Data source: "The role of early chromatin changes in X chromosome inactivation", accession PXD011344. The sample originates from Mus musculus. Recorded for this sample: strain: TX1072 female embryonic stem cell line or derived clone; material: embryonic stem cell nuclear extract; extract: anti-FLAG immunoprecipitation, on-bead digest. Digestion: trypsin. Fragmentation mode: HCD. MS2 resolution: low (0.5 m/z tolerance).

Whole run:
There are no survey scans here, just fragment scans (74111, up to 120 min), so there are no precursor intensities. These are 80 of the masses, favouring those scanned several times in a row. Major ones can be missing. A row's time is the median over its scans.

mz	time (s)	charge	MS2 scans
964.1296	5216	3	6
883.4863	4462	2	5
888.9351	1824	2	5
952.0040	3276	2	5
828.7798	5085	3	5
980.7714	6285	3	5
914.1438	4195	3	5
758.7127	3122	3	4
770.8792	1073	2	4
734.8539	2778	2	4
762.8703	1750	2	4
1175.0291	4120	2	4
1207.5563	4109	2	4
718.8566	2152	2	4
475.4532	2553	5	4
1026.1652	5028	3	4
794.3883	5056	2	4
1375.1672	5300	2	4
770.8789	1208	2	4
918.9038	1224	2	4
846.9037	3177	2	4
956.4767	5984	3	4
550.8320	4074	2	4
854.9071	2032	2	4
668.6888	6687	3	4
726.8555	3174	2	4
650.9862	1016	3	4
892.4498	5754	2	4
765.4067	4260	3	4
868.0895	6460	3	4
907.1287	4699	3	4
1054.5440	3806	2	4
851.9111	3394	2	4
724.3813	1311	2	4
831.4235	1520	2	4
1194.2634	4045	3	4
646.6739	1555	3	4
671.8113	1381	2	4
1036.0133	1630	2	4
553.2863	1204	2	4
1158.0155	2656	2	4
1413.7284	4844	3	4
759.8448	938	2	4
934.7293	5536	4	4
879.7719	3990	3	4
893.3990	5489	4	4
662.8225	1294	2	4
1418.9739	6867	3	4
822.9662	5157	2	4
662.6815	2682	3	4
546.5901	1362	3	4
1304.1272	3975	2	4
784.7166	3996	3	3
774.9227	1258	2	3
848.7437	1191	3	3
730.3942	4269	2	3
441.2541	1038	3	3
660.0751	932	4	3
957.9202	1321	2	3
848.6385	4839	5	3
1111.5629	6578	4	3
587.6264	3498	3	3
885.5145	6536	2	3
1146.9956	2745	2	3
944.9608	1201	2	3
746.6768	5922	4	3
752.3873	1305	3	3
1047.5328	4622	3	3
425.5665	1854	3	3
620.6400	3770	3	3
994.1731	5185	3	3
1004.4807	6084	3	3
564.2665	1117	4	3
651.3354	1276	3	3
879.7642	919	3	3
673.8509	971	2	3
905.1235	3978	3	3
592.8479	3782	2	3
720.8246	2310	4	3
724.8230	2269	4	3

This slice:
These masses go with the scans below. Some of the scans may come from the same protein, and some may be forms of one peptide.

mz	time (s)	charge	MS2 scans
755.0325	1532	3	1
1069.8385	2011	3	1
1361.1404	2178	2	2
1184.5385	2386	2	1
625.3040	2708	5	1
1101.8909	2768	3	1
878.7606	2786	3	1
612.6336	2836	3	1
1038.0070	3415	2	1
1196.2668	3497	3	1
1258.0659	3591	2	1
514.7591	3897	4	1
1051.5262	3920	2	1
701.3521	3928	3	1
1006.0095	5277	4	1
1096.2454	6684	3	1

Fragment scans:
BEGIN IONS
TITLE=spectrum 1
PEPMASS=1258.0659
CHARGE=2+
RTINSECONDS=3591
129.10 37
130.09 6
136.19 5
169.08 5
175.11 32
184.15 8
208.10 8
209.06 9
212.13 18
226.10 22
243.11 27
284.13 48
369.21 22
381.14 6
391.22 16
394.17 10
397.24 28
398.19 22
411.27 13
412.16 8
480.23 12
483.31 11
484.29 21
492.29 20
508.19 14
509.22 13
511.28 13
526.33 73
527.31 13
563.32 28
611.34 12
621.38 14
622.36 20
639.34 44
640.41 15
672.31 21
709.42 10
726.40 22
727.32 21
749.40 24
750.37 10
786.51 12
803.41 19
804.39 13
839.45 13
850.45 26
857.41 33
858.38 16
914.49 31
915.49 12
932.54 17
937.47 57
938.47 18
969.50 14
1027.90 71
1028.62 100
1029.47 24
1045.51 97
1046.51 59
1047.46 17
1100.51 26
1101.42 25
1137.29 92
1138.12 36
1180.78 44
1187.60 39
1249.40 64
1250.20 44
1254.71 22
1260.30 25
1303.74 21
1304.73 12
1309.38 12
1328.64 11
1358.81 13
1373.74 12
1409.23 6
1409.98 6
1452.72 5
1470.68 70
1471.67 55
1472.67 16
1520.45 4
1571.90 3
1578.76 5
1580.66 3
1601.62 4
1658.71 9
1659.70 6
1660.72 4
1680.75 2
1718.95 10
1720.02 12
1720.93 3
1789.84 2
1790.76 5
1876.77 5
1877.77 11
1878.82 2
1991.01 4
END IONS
Candidate: KNPADISMGMPWSYSTGEATSER
Estimated probability: 99%
Protein: Ubiquitin carboxyl-terminal hydrolase 54 (Usp54, Q8BL06)
Interpreted peaks: 136.19 -> imm(Y); 175.11 -> y1; 226.10 -> b2-NH3; 243.11 -> b2; 391.22 -> y3; 394.17 -> b4-NH3; 411.27 -> b4; 492.29 -> y4; 508.19 -> b5-H2O; 526.33 -> b5; 527.31 -> b5 13C; 563.32 -> y5; 611.34 -> a6; 621.38 -> b6-H2O; 622.36 -> b6-NH3; 639.34 -> b6; 640.41 -> b6 13C; 709.42 -> b7-NH3; 726.40 -> b7; 749.40 -> y7; 750.37 -> y7 13C; 839.45 -> b8-H2O; 850.45 -> y8; 857.41 -> b8; 858.38 -> b8 13C; 914.49 -> b9; 915.49 -> b9 13C; 937.47 -> y9; 938.47 -> y9 13C; 1045.51 -> b10; 1046.51 -> b10 13C; 1100.51 -> y10; 1137.29 -> y21++; 1187.60 -> y11; 1249.40 -> precursor-H2O++; 1328.64 -> b12; 1373.74 -> y12; 1452.72 -> y13-H2O; 1470.68 -> y13; 1471.67 -> y13 13C; 1578.76 -> b14; 1601.62 -> y14; 1658.71 -> y15; 1659.70 -> y15 13C; 1789.84 -> y16; 1876.77 -> y17

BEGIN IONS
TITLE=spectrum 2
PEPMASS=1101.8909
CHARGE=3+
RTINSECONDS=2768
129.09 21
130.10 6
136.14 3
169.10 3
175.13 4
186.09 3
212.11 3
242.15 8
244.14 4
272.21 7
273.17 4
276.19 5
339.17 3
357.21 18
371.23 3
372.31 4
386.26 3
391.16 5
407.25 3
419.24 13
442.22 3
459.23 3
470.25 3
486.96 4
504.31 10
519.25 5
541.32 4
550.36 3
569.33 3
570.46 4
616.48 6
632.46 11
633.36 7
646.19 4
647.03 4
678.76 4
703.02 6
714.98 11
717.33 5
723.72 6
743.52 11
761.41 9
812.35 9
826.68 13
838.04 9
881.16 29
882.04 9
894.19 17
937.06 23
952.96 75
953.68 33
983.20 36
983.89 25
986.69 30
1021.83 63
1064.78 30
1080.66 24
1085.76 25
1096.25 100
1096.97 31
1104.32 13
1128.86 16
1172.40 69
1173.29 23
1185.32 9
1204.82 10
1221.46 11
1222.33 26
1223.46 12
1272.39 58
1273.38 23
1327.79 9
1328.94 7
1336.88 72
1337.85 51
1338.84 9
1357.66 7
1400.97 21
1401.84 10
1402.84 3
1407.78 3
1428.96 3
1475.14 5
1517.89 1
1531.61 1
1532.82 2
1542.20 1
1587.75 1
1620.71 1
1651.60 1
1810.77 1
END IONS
Candidate: LKDFKETVSNMIHSRPSLASQTSAGSPCVGR
Estimated probability: 90%
Protein: Ubiquitin carboxyl-terminal hydrolase 54 (Usp54, Q8BL06)
Interpreted peaks: 175.13 -> y1; 242.15 -> b2; 339.17 -> b3-H2O; 357.21 -> b3; 504.31 -> b4; 632.46 -> b5; 714.98 -> y21+++; 743.52 -> b6-H2O; 761.41 -> b6; 881.16 -> y18++; 894.19 -> b15++; 983.20 -> y28+++; 1021.83 -> y29+++; 1096.25 -> precursor-H2O+++; 1128.86 -> y22++; 1172.40 -> y23++; 1221.46 -> y24++; 1272.39 -> y25++; 1327.79 -> y26-H2O++; 1336.88 -> y26++; 1400.97 -> y27++; 1517.89 -> y16

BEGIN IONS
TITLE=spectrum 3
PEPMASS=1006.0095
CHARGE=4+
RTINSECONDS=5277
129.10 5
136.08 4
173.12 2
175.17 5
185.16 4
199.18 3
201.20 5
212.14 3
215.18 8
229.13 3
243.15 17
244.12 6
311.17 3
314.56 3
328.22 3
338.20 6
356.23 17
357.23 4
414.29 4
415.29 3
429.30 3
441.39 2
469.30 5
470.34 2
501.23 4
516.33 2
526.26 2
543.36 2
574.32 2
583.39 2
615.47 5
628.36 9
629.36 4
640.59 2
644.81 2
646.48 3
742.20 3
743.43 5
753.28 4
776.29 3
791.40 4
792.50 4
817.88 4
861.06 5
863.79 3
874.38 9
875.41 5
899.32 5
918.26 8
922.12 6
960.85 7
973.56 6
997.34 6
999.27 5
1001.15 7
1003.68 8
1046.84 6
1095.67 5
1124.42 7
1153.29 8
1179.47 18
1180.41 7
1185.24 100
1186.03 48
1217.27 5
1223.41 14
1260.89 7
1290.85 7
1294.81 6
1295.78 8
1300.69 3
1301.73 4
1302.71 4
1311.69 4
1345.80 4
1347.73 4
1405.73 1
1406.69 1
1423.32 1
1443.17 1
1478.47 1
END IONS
Candidate: ELLLPNWQGSGSHGLTIAQRDDGVFVQEVMQNSPAAR
Estimated probability: 90%
Protein: AHNAK nucleoprotein (Ahnak, E9Q616)
Interpreted peaks: 175.17 -> y1; 215.18 -> a2; 229.13 -> y2-NH3; 243.15 -> b2; 328.22 -> a3; 338.20 -> b3-H2O; 356.23 -> b3; 357.23 -> b3 13C; 414.29 -> y4; 469.30 -> b4; 501.23 -> y5; 615.47 -> y6; 743.43 -> y7; 874.38 -> y8; 875.41 -> y8 13C; 973.56 -> y9; 1185.24 -> y33+++; 1223.41 -> b23++; 1301.73 -> y24++; 1311.69 -> y12-H2O

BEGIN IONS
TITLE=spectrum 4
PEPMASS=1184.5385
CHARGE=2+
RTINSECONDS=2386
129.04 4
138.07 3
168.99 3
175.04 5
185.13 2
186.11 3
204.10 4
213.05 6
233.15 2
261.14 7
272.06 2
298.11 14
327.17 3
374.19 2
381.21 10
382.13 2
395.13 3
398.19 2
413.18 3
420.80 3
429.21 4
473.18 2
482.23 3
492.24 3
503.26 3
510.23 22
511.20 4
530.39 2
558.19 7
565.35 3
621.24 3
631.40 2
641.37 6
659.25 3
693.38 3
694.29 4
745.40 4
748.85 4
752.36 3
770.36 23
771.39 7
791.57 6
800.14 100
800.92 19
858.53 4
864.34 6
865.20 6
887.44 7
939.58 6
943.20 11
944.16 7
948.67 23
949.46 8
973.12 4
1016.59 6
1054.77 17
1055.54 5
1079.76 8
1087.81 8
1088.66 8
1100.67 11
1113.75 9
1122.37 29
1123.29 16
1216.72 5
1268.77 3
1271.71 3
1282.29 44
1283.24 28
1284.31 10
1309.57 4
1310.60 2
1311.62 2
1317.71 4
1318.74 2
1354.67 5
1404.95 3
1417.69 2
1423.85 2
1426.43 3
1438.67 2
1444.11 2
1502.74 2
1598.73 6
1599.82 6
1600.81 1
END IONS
Candidate: MEPDPAEPPSTTVEAANGAEQAR
Estimated probability: 99%
Protein: Smoothelin (Smtn, Q921U8)
Interpreted peaks: 175.04 -> y1; 233.15 -> a2; 261.14 -> b2; 374.19 -> y3; 473.18 -> b4; 503.26 -> y4; 631.40 -> y6; 641.37 -> b6; 745.40 -> y7; 752.36 -> b7-H2O; 770.36 -> b7; 771.39 -> b7 13C; 800.14 -> y16++; 887.44 -> y9; 948.67 -> y19++; 1016.59 -> y10; 1054.77 -> y21++; 1216.72 -> y12; 1317.71 -> y13; 1318.74 -> y13 13C; 1598.73 -> y16; 1599.82 -> y16 13C

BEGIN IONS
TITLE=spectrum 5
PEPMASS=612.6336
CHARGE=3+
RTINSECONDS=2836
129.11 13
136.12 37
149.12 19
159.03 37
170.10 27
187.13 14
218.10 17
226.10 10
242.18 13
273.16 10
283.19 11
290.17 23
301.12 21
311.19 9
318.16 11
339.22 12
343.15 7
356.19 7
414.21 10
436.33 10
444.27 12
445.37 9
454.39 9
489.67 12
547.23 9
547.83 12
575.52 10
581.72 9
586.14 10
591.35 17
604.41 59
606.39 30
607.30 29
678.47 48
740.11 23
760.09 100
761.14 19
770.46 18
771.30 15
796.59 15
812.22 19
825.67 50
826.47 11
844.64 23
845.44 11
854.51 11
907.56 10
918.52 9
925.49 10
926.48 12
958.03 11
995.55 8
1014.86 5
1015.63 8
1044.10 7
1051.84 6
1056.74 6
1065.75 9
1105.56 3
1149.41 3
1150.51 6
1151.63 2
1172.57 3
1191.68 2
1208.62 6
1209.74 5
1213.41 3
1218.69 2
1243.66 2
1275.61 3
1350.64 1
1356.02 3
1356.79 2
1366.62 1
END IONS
Candidate: WMYFDDAHVKEIGPK
Estimated probability: 99%
Protein: Ubiquitin carboxyl-terminal hydrolase 54 (Usp54, Q8BL06)
Interpreted peaks: 129.11 -> y1-H2O; 136.12 -> imm(Y); 159.03 -> imm(W); 226.10 -> y2-H2O; 283.19 -> y3-H2O; 290.17 -> a2; 301.12 -> y3; 318.16 -> b2; 414.21 -> y4; 454.39 -> y8++; 489.67 -> y9++; 547.23 -> y10++; 604.41 -> y11++; 678.47 -> y12++; 760.09 -> y13++; 770.46 -> y7; 825.67 -> y14++; 907.56 -> y8; 1191.68 -> y11-NH3; 1208.62 -> y11; 1209.74 -> y11 13C; 1275.61 -> b10-H2O

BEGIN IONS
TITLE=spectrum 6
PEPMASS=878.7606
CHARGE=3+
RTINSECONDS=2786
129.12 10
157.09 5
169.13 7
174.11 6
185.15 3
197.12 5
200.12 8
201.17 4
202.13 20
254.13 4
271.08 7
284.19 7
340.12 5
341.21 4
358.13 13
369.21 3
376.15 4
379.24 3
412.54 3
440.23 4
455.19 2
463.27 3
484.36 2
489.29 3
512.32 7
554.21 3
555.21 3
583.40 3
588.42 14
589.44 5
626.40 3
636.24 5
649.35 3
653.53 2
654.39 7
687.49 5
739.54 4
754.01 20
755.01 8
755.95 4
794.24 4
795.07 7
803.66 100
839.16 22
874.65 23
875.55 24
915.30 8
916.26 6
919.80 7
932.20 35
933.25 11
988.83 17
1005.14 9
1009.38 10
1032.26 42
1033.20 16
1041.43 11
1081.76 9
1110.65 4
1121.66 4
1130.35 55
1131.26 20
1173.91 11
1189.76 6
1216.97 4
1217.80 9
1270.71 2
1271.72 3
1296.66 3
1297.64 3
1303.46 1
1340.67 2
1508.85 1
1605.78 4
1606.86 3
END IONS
Candidate: NSSSPVSLDAAPPDSVNVYRDQSTK
Estimated probability: 99%
Protein: Ubiquitin carboxyl-terminal hydrolase 54 (Usp54, Q8BL06)
Interpreted peaks: 129.12 -> y1-H2O; 174.11 -> a2; 185.15 -> b2-NH3; 202.13 -> b2; 271.08 -> b3-H2O; 358.13 -> b4-H2O; 376.15 -> b4; 455.19 -> b5-H2O; 463.27 -> y4; 754.01 -> y21+++ or b16-H2O++; 803.66 -> y14++; 839.16 -> y15++; 874.65 -> y16++; 932.20 -> y17++; 988.83 -> y18++; 1032.26 -> y19++; 1081.76 -> y20++; 1110.65 -> y9; 1130.35 -> y21++; 1173.91 -> y22++; 1296.66 -> y11; 1297.64 -> y11 13C; 1508.85 -> y13; 1605.78 -> y14; 1606.86 -> y14 13C

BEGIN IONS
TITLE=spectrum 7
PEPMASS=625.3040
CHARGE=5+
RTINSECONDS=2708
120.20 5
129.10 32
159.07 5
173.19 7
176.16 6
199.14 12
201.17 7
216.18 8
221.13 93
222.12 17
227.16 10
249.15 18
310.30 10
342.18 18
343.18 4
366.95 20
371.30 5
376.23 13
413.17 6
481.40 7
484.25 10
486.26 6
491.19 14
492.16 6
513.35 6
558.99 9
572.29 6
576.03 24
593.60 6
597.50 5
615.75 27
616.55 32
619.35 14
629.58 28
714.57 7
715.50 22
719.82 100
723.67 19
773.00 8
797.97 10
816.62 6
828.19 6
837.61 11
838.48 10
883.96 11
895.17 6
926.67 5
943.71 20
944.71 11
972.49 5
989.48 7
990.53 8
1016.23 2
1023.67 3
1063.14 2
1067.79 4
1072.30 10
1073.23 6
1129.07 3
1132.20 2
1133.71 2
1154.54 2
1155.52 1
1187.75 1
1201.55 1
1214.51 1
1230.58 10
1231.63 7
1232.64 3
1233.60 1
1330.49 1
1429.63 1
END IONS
Candidate: TFPEDAAKEFTPDEVSKPTANDIKDGGSR
Estimated probability: 99%
Protein: Ubiquitin carboxyl-terminal hydrolase 54 (Usp54, Q8BL06)
Interpreted peaks: 120.20 -> imm(F); 221.13 -> a2; 249.15 -> b2; 310.30 -> y6++; 366.95 -> y7++ or b7++; 376.23 -> y4; 481.40 -> y9++; 491.19 -> y5; 492.16 -> y5 13C; 558.99 -> y16+++; 572.29 -> b5-H2O; 615.75 -> y12++; 619.35 -> y6; 629.58 -> y18+++; 723.67 -> y14++; 773.00 -> y15++; 797.97 -> y22+++ or b22+++; 837.61 -> y16++; 895.17 -> y17++; 943.71 -> y18++; 972.49 -> b9-NH3; 989.48 -> b9; 1067.79 -> y20++; 1132.20 -> y21++; 1230.58 -> y12

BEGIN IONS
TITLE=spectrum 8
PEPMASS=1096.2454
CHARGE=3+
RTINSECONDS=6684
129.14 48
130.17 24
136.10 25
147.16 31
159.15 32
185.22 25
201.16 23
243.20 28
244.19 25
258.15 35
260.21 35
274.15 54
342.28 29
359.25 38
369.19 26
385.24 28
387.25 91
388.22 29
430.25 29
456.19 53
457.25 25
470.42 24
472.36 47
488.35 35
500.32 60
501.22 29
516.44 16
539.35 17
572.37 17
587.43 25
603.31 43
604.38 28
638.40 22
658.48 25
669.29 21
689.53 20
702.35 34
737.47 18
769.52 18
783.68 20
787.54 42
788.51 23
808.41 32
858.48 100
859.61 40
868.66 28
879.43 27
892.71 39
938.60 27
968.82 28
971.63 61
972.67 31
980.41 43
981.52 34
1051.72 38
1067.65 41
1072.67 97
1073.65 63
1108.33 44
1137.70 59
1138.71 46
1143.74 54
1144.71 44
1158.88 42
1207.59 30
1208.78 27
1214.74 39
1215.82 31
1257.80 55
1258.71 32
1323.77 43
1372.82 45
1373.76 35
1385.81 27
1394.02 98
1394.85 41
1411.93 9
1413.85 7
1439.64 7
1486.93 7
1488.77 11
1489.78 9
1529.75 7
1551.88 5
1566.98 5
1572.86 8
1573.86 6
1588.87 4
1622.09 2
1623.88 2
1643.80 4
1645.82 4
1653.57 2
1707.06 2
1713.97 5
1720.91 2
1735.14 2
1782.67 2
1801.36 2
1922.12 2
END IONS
Candidate: SGELLPGDRLVSVNEFSLDNATLAEAVEVLK picked at isotope +1
Estimated probability: 50%
Lower-ranked matches: SGELLPGDRLVSVNEFSLDN[Deamidated]ATLAEAVEVLK (35%); anything else (15%)
Either deamidation, or the instrument picked a heavier isotope.
Protein: InaD-like protein (Patj, Q63ZW7)
Interpreted peaks (first sequence): 129.14 -> y1-H2O; 147.16 -> y1; 243.20 -> y2-NH3; 260.21 -> y2; 274.15 -> b3; 342.28 -> y3-NH3; 359.25 -> y3; 369.19 -> b4-H2O; 385.24 -> b8++ or y7-H2O++; 387.25 -> b4; 388.22 -> b4 13C; 470.42 -> y4-H2O; 488.35 -> y4; 500.32 -> b5; 572.37 -> y11++; 587.43 -> y5; 658.48 -> y6; 769.52 -> b8 or y7-H2O; 787.54 -> y7; 788.51 -> y7 13C; 858.48 -> y8; 859.61 -> y8 13C; 971.63 -> y9; 972.67 -> y9 13C; 1072.67 -> y10; 1073.65 -> y10 13C; 1137.70 -> b11; 1138.71 -> b11 13C; 1143.74 -> y11; 1144.71 -> y11 13C; 1207.59 -> b12-NH3; 1208.78 -> b12-NH3 13C; 1214.74 -> b23++; 1257.80 -> y12; 1258.71 -> y12 13C; 1323.77 -> b13; 1372.82 -> y13; 1373.76 -> y13 13C; 1394.02 -> y26++; 1566.98 -> b15; 1572.86 -> y15; 1573.86 -> y15 13C; 1713.97 -> b16

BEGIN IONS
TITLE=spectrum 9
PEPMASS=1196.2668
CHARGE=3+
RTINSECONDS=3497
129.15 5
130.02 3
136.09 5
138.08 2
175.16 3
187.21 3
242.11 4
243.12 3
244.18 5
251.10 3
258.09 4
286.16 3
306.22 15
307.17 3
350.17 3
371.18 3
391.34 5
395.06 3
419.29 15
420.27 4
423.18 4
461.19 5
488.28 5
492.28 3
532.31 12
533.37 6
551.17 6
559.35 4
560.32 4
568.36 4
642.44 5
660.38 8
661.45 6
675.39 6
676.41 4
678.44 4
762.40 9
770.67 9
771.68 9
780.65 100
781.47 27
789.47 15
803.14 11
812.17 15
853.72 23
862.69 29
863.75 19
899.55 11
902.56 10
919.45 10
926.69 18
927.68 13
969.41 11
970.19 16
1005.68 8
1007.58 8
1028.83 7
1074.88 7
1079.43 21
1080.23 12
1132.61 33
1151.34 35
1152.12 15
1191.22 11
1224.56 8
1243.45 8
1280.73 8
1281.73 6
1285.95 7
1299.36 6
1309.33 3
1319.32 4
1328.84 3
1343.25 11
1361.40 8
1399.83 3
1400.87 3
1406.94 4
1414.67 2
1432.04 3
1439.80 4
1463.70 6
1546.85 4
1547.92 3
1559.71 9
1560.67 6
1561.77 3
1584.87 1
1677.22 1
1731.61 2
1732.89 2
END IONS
Candidate: PAHILQEISGAYSATTTITAPPSGGQQN[Deamidated]GGEKFEK
Estimated probability: 40%
Lower-ranked matches: PAHILQEISGAYSATTTITAPPSGGQQNGGEKFEK picked at isotope +1 (25%); PAHILQEISGAYSATTTITAPPSGGQ[Deamidated]QNGGEKFEK (10%); PAHILQEISGAYSATTTITAPPSGGQQ[Deamidated]NGGEKFEK (10%); anything else (15%)
Protein: Stearoyl-CoA desaturase 2 (Scd2, P13011)
Interpreted peaks (first sequence): 129.15 -> y1-H2O; 136.09 -> imm(Y); 258.09 -> y2-H2O; 306.22 -> b3; 419.29 -> b4; 420.27 -> b4 13C; 423.18 -> y3; 532.31 -> b5; 559.35 -> b11++; 642.44 -> b6-H2O; 660.38 -> b6; 770.67 -> b15++; 780.65 -> y15++; 789.47 -> b7; 812.17 -> b16-H2O++; 862.69 -> b17-H2O++; 902.56 -> b8; 919.45 -> b18-H2O++ or b18-NH3++; 1280.73 -> b12; 1281.73 -> b12 13C; 1343.25 -> y27++; 1399.83 -> y28++; 1463.70 -> y14; 1732.89 -> y17

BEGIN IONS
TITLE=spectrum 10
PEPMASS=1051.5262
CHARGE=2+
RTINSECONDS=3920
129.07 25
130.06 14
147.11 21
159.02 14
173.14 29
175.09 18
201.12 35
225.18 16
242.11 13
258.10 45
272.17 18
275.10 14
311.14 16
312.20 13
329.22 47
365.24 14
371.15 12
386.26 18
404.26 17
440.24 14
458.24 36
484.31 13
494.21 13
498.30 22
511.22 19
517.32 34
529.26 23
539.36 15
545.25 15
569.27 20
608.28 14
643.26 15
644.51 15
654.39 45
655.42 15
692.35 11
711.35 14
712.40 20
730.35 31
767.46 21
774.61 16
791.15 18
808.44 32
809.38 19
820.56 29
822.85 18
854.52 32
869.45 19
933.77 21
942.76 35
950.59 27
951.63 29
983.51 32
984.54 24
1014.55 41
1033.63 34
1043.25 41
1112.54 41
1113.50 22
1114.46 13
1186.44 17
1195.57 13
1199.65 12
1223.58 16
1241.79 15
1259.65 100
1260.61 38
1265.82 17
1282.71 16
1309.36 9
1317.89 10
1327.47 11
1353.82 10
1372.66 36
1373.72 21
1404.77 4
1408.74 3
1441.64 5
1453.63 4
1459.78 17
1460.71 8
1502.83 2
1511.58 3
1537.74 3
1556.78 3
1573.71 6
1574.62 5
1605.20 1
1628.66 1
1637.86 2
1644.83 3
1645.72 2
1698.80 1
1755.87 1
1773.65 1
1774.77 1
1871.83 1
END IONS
Candidate: SLQEANSIFEESLHLEQK
Estimated probability: 99%
Protein: Ubiquitin carboxyl-terminal hydrolase 54 (Usp54, Q8BL06)
Interpreted peaks: 129.07 -> y1-H2O; 147.11 -> y1; 173.14 -> a2; 201.12 -> b2; 275.10 -> y2; 311.14 -> b3-H2O; 329.22 -> b3; 386.26 -> y3-H2O; 404.26 -> y3; 440.24 -> b4-H2O; 458.24 -> b4; 511.22 -> b5-H2O; 517.32 -> y4; 529.26 -> b5; 643.26 -> b6; 654.39 -> y5; 655.42 -> y5 13C; 712.40 -> b7-H2O; 730.35 -> b7; 767.46 -> y6; 822.85 -> y14++; 854.52 -> y7; 951.63 -> y16++; 983.51 -> y8; 984.54 -> y8 13C; 1112.54 -> y9; 1113.50 -> y9 13C; 1259.65 -> y10; 1260.61 -> y10 13C; 1372.66 -> y11; 1373.72 -> y11 13C; 1441.64 -> y12-H2O; 1459.78 -> y12; 1460.71 -> y12 13C; 1556.78 -> y13-NH3; 1573.71 -> y13; 1574.62 -> y13 13C; 1644.83 -> y14; 1645.72 -> y14 13C; 1698.80 -> b15; 1755.87 -> y15-H2O

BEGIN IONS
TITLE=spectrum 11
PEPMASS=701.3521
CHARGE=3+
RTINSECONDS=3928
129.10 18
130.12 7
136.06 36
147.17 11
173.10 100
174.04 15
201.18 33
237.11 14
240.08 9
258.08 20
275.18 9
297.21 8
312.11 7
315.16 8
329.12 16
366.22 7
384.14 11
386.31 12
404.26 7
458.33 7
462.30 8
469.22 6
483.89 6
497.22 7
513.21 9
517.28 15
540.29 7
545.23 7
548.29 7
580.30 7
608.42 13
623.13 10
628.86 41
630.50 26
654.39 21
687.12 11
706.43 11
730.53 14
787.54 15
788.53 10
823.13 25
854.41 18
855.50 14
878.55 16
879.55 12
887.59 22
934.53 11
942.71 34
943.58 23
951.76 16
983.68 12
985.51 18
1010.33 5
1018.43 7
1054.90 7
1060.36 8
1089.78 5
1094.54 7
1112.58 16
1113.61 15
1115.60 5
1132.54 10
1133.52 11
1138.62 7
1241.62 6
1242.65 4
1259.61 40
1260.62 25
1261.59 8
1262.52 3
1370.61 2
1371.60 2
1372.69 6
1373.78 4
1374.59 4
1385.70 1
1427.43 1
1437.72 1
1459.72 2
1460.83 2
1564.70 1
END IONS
The same neutral mass as scan 10, in a different charge state and at about the same time. The peaks in common include scan 10's y7, y8, y9, y10, y11, y12, y14++ and y16++.
Candidate: SLQEANSIFEESLHLEQK
Estimated probability: 99%
Protein: Ubiquitin carboxyl-terminal hydrolase 54 (Usp54, Q8BL06)
Interpreted peaks: 129.10 -> y1-H2O; 147.17 -> y1; 173.10 -> a2; 201.18 -> b2; 258.08 -> y2-NH3; 275.18 -> y2; 312.11 -> b3-NH3; 329.12 -> b3; 384.14 -> y6++; 404.26 -> y3; 517.28 -> y4; 628.86 -> y16-H2O+++; 630.50 -> y10++; 654.39 -> y5; 687.12 -> y11++; 730.53 -> y12++; 787.54 -> y13++; 823.13 -> y14++; 854.41 -> y7; 878.55 -> y15-H2O++; 887.59 -> y15++; 942.71 -> y16-H2O++; 951.76 -> y16++; 983.68 -> y8; 1094.54 -> y9-H2O; 1112.58 -> y9; 1241.62 -> y10-H2O; 1242.65 -> y10-H2O 13C; 1259.61 -> y10; 1260.62 -> y10 13C; 1372.69 -> y11; 1373.78 -> y11 13C; 1459.72 -> y12; 1460.83 -> y12 13C

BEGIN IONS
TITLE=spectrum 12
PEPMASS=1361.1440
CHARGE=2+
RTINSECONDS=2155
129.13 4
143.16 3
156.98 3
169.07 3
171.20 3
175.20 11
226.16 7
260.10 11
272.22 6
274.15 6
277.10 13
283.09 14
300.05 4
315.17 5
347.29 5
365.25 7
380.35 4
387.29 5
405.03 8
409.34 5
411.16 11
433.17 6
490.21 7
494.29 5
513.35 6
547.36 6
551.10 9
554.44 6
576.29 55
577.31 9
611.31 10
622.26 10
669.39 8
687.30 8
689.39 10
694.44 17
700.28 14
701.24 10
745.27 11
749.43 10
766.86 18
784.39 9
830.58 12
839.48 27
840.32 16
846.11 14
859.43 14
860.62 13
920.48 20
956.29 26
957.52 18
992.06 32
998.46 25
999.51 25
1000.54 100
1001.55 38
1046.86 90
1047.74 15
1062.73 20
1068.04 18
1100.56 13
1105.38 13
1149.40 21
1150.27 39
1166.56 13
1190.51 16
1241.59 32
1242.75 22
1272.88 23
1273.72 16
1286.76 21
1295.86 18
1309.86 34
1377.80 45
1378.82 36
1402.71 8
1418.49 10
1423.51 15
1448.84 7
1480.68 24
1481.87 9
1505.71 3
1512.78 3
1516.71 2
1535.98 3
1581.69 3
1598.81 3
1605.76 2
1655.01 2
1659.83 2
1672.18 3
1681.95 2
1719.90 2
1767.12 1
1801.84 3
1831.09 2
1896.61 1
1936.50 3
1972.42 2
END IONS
Candidate: AGGPKPCSEEPSTPPPVAVGTGEPGGSMK
Estimated probability: 98%
Protein: Smoothelin (Smtn, Q921U8)
Interpreted peaks: 169.07 -> b3-NH3; 260.10 -> y2-H2O; 283.09 -> b4; 347.29 -> y3-H2O; 365.25 -> y3; 411.16 -> b5; 490.21 -> b6-H2O; 576.29 -> y6; 577.31 -> y6 13C; 611.31 -> b7; 687.30 -> y7-H2O; 745.27 -> y8-NH3; 766.86 -> b16++; 920.48 -> y10; 956.29 -> b10; 1241.59 -> b13; 1242.75 -> b13 13C; 1286.76 -> y14; 1480.68 -> y16; 1481.87 -> y16 13C; 1581.69 -> y17; 1801.84 -> b19

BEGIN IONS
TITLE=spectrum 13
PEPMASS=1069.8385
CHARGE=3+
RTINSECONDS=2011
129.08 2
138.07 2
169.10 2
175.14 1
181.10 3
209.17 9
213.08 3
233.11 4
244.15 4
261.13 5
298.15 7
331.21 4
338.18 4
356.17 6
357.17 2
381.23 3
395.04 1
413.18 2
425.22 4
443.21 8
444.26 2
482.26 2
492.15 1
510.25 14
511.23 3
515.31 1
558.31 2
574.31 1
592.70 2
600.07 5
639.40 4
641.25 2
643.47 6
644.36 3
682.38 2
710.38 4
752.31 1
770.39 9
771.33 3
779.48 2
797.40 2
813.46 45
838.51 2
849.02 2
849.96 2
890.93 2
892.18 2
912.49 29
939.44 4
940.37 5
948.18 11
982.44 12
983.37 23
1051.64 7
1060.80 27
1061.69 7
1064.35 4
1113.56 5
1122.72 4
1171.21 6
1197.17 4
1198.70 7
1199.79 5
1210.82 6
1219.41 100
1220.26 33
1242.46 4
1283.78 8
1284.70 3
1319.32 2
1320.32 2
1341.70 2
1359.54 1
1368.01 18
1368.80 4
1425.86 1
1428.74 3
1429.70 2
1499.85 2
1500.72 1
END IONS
Against scan 4, this peptide measures about 839.43 Da heavier. The peaks in common include scan 4's b2, b6 and b7. Moved by the same mass, divided by the ion's charge: scan 4's y16++ to 1219.41 (y24++ here), y19++ to 1368.01 (y27++ here).
Candidate: MEPDPAEPPSTTVEAAN[Deamidated]GAEQARVDKGPEGR
Estimated probability: 50%
Lower-ranked matches: MEPDPAEPPSTTVEAANGAEQARVDKGPEGR picked at isotope +1 (10%); MEPDPAEPPSTTVEAANGAEQ[Deamidated]ARVDKGPEGR (5%); anything else (35%)
Protein: Smoothelin (Smtn, Q921U8), if the peptide is right
Interpreted peaks (first sequence): 233.11 -> a2; 261.13 -> b2; 641.25 -> b6; 643.47 -> y6; 644.36 -> y6 13C; 770.39 -> b7; 771.33 -> b7 13C; 813.46 -> y24+++; 912.49 -> y27+++; 983.37 -> y29+++; 1051.64 -> b10; 1122.72 -> y22++; 1171.21 -> y23++; 1219.41 -> y24++; 1341.70 -> y12; 1368.01 -> y27++

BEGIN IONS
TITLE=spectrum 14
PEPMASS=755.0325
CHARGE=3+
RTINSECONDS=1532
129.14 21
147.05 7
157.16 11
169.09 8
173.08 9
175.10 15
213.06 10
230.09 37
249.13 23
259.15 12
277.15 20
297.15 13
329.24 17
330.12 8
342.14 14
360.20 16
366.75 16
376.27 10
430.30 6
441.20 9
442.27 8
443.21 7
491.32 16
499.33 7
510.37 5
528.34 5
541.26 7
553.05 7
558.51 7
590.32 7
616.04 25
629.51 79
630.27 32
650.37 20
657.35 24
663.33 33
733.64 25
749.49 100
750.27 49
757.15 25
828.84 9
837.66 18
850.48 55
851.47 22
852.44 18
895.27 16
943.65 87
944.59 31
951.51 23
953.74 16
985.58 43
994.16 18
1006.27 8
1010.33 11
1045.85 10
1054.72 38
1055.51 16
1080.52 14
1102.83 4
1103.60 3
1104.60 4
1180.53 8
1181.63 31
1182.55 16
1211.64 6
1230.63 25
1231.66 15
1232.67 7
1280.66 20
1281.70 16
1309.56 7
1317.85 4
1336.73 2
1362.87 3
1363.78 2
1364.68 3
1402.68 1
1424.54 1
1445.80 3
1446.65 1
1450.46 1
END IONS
Against scan 7, the neutral mass is about 859.41 Da lighter. Recurring here: scan 7's y4, y5, y12, y12++, y16++, y17++, y18++ and y18+++.
Candidate: EFTPDEVSKPTANDIKDGGSR
Estimated probability: 99%
Protein: Ubiquitin carboxyl-terminal hydrolase 54 (Usp54, Q8BL06)
Interpreted peaks: 157.16 -> y1-H2O; 175.10 -> y1; 249.13 -> a2; 259.15 -> b2-H2O; 277.15 -> b2; 360.20 -> b3-H2O or b6++; 366.75 -> y7++; 376.27 -> y4; 491.32 -> y5; 590.32 -> b5; 616.04 -> y12++; 629.51 -> y18+++; 663.33 -> y19+++; 837.66 -> y16++; 895.27 -> y17++; 943.65 -> y18++; 994.16 -> y19++; 1230.63 -> y12; 1445.80 -> y14; 1446.65 -> y14 13C

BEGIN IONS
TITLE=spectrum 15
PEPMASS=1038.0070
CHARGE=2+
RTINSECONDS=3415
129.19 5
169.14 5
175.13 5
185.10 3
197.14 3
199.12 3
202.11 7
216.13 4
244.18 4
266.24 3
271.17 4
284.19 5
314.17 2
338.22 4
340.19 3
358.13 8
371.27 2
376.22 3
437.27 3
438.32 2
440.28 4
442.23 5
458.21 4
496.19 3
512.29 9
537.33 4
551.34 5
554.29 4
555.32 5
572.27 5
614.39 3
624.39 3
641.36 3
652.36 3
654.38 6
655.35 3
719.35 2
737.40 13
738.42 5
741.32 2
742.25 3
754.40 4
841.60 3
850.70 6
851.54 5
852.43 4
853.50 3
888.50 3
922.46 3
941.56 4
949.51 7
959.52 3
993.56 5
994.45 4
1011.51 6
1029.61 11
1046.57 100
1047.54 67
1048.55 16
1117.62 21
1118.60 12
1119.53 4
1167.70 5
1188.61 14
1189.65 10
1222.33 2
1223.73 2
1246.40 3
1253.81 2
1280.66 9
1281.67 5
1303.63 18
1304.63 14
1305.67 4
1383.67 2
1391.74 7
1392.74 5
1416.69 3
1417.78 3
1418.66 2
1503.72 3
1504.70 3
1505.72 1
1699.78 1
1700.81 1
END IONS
Against scan 6, the neutral mass is about 559.26 Da lighter. Shared peaks include that scan's b2 and b4. Shifted by that mass, divided by the ion's charge: that scan's y9 to 551.34 (y4 here), y11 to 737.40 (y6 here), y13 to 949.51 (y8 here), y14 to 1046.57 (y9 here), y17++ to 652.36 (y12++ here).
Candidate: NSSSPVSLDAAPPDSVNVYR
Estimated probability: 99%
Protein: Ubiquitin carboxyl-terminal hydrolase 54 (Usp54, Q8BL06)
Interpreted peaks: 175.13 -> y1; 185.10 -> b2-NH3; 202.11 -> b2; 271.17 -> b3-H2O; 338.22 -> y2; 358.13 -> b4-H2O; 376.22 -> b4; 437.27 -> y3; 551.34 -> y4; 554.29 -> b6-H2O; 555.32 -> b6-NH3; 572.27 -> b6; 641.36 -> b7-H2O; 652.36 -> y12++; 719.35 -> y6-H2O; 737.40 -> y6; 738.42 -> y6 13C; 754.40 -> b8-H2O; 852.43 -> y7; 949.51 -> y8; 1011.51 -> b11-H2O; 1046.57 -> y9; 1047.54 -> y9 13C; 1117.62 -> y10; 1118.60 -> y10 13C; 1188.61 -> y11; 1189.65 -> y11 13C; 1223.73 -> b13; 1303.63 -> y12; 1304.63 -> y12 13C; 1416.69 -> y13; 1417.78 -> y13 13C; 1503.72 -> y14; 1504.70 -> y14 13C

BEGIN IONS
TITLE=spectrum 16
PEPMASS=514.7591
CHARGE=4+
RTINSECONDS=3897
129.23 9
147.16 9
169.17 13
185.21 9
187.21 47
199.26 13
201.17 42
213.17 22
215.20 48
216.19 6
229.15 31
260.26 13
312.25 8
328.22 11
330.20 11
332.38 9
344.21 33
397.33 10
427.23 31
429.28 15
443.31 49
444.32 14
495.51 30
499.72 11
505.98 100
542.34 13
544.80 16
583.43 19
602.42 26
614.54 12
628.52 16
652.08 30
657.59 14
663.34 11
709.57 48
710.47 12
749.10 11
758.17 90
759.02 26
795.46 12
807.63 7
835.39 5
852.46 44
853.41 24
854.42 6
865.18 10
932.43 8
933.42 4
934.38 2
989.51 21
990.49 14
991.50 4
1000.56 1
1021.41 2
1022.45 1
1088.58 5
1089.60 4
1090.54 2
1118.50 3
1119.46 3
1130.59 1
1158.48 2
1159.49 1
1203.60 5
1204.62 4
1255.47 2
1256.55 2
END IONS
Candidate: VDIDVPDVDVHGPDWHLK
Estimated probability: 99%
Protein: AHNAK nucleoprotein (Ahnak, E9Q616)
Interpreted peaks: 129.23 -> y1-H2O; 147.16 -> y1; 187.21 -> a2; 199.26 -> y3++; 215.20 -> b2; 260.26 -> y2; 328.22 -> b3; 397.33 -> y3; 443.31 -> b4; 444.32 -> b4 13C; 495.51 -> y8++; 505.98 -> y13+++; 542.34 -> b5; 544.80 -> y9++; 583.43 -> y4; 602.42 -> y10++; 652.08 -> y11++; 709.57 -> y12++; 749.10 -> y13-H2O++; 758.17 -> y13++; 795.46 -> y6; 807.63 -> y14++; 852.46 -> y7; 865.18 -> y15++; 989.51 -> y8; 990.49 -> y8 13C; 1088.58 -> y9; 1089.60 -> y9 13C; 1203.60 -> y10

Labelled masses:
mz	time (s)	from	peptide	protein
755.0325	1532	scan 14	EFTPDEVSKPTANDIKDGGSR	Usp54
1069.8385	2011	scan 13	MEPDPAEPPSTTVEAAN[Deamidated]GAEQARVDKGPEGR (uncertain)	Smtn, if the peptide is right
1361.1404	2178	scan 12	AGGPKPCSEEPSTPPPVAVGTGEPGGSMK	Smtn
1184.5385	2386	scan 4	MEPDPAEPPSTTVEAANGAEQAR	Smtn
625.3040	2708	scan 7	TFPEDAAKEFTPDEVSKPTANDIKDGGSR	Usp54
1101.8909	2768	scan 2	LKDFKETVSNMIHSRPSLASQTSAGSPCVGR	Usp54
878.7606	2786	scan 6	NSSSPVSLDAAPPDSVNVYRDQSTK	Usp54
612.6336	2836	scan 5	WMYFDDAHVKEIGPK	Usp54
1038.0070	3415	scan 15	NSSSPVSLDAAPPDSVNVYR	Usp54
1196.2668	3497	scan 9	PAHILQEISGAYSATTTITAPPSGGQQN[Deamidated]GGEKFEK (modification uncertain)	Scd2
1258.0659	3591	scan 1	KNPADISMGMPWSYSTGEATSER	Usp54
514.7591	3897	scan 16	VDIDVPDVDVHGPDWHLK	Ahnak
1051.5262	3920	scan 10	SLQEANSIFEESLHLEQK	Usp54
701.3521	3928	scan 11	SLQEANSIFEESLHLEQK	Usp54
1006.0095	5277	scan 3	ELLLPNWQGSGSHGLTIAQRDDGVFVQEVMQNSPAAR	Ahnak
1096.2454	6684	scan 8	SGELLPGDRLVSVNEFSLDNATLAEAVEVLK picked at isotope +1 (uncertain)	Patj

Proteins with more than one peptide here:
- Scans 1, 2, 5, 6, 7, 10, 11, 14 and 15: 8 peptides of Ubiquitin carboxyl-terminal hydrolase 54 (Usp54, Q8BL06). These scans cover residues 315-329, 447-477, 546-574, 610-634, 738-755 and 976-998 of its 1588 residues.
- Scans 3 and 16: 2 peptides of AHNAK nucleoprotein (Ahnak, E9Q616). These scans cover residues 10-46 and 2606-2623 of its 5656 residues.
- Scans 4 and 12: 2 peptides of Smoothelin (Smtn, Q921U8). These scans cover residues 428-456 and 543-565 of its 923 residues. Scan 13 may belong here too.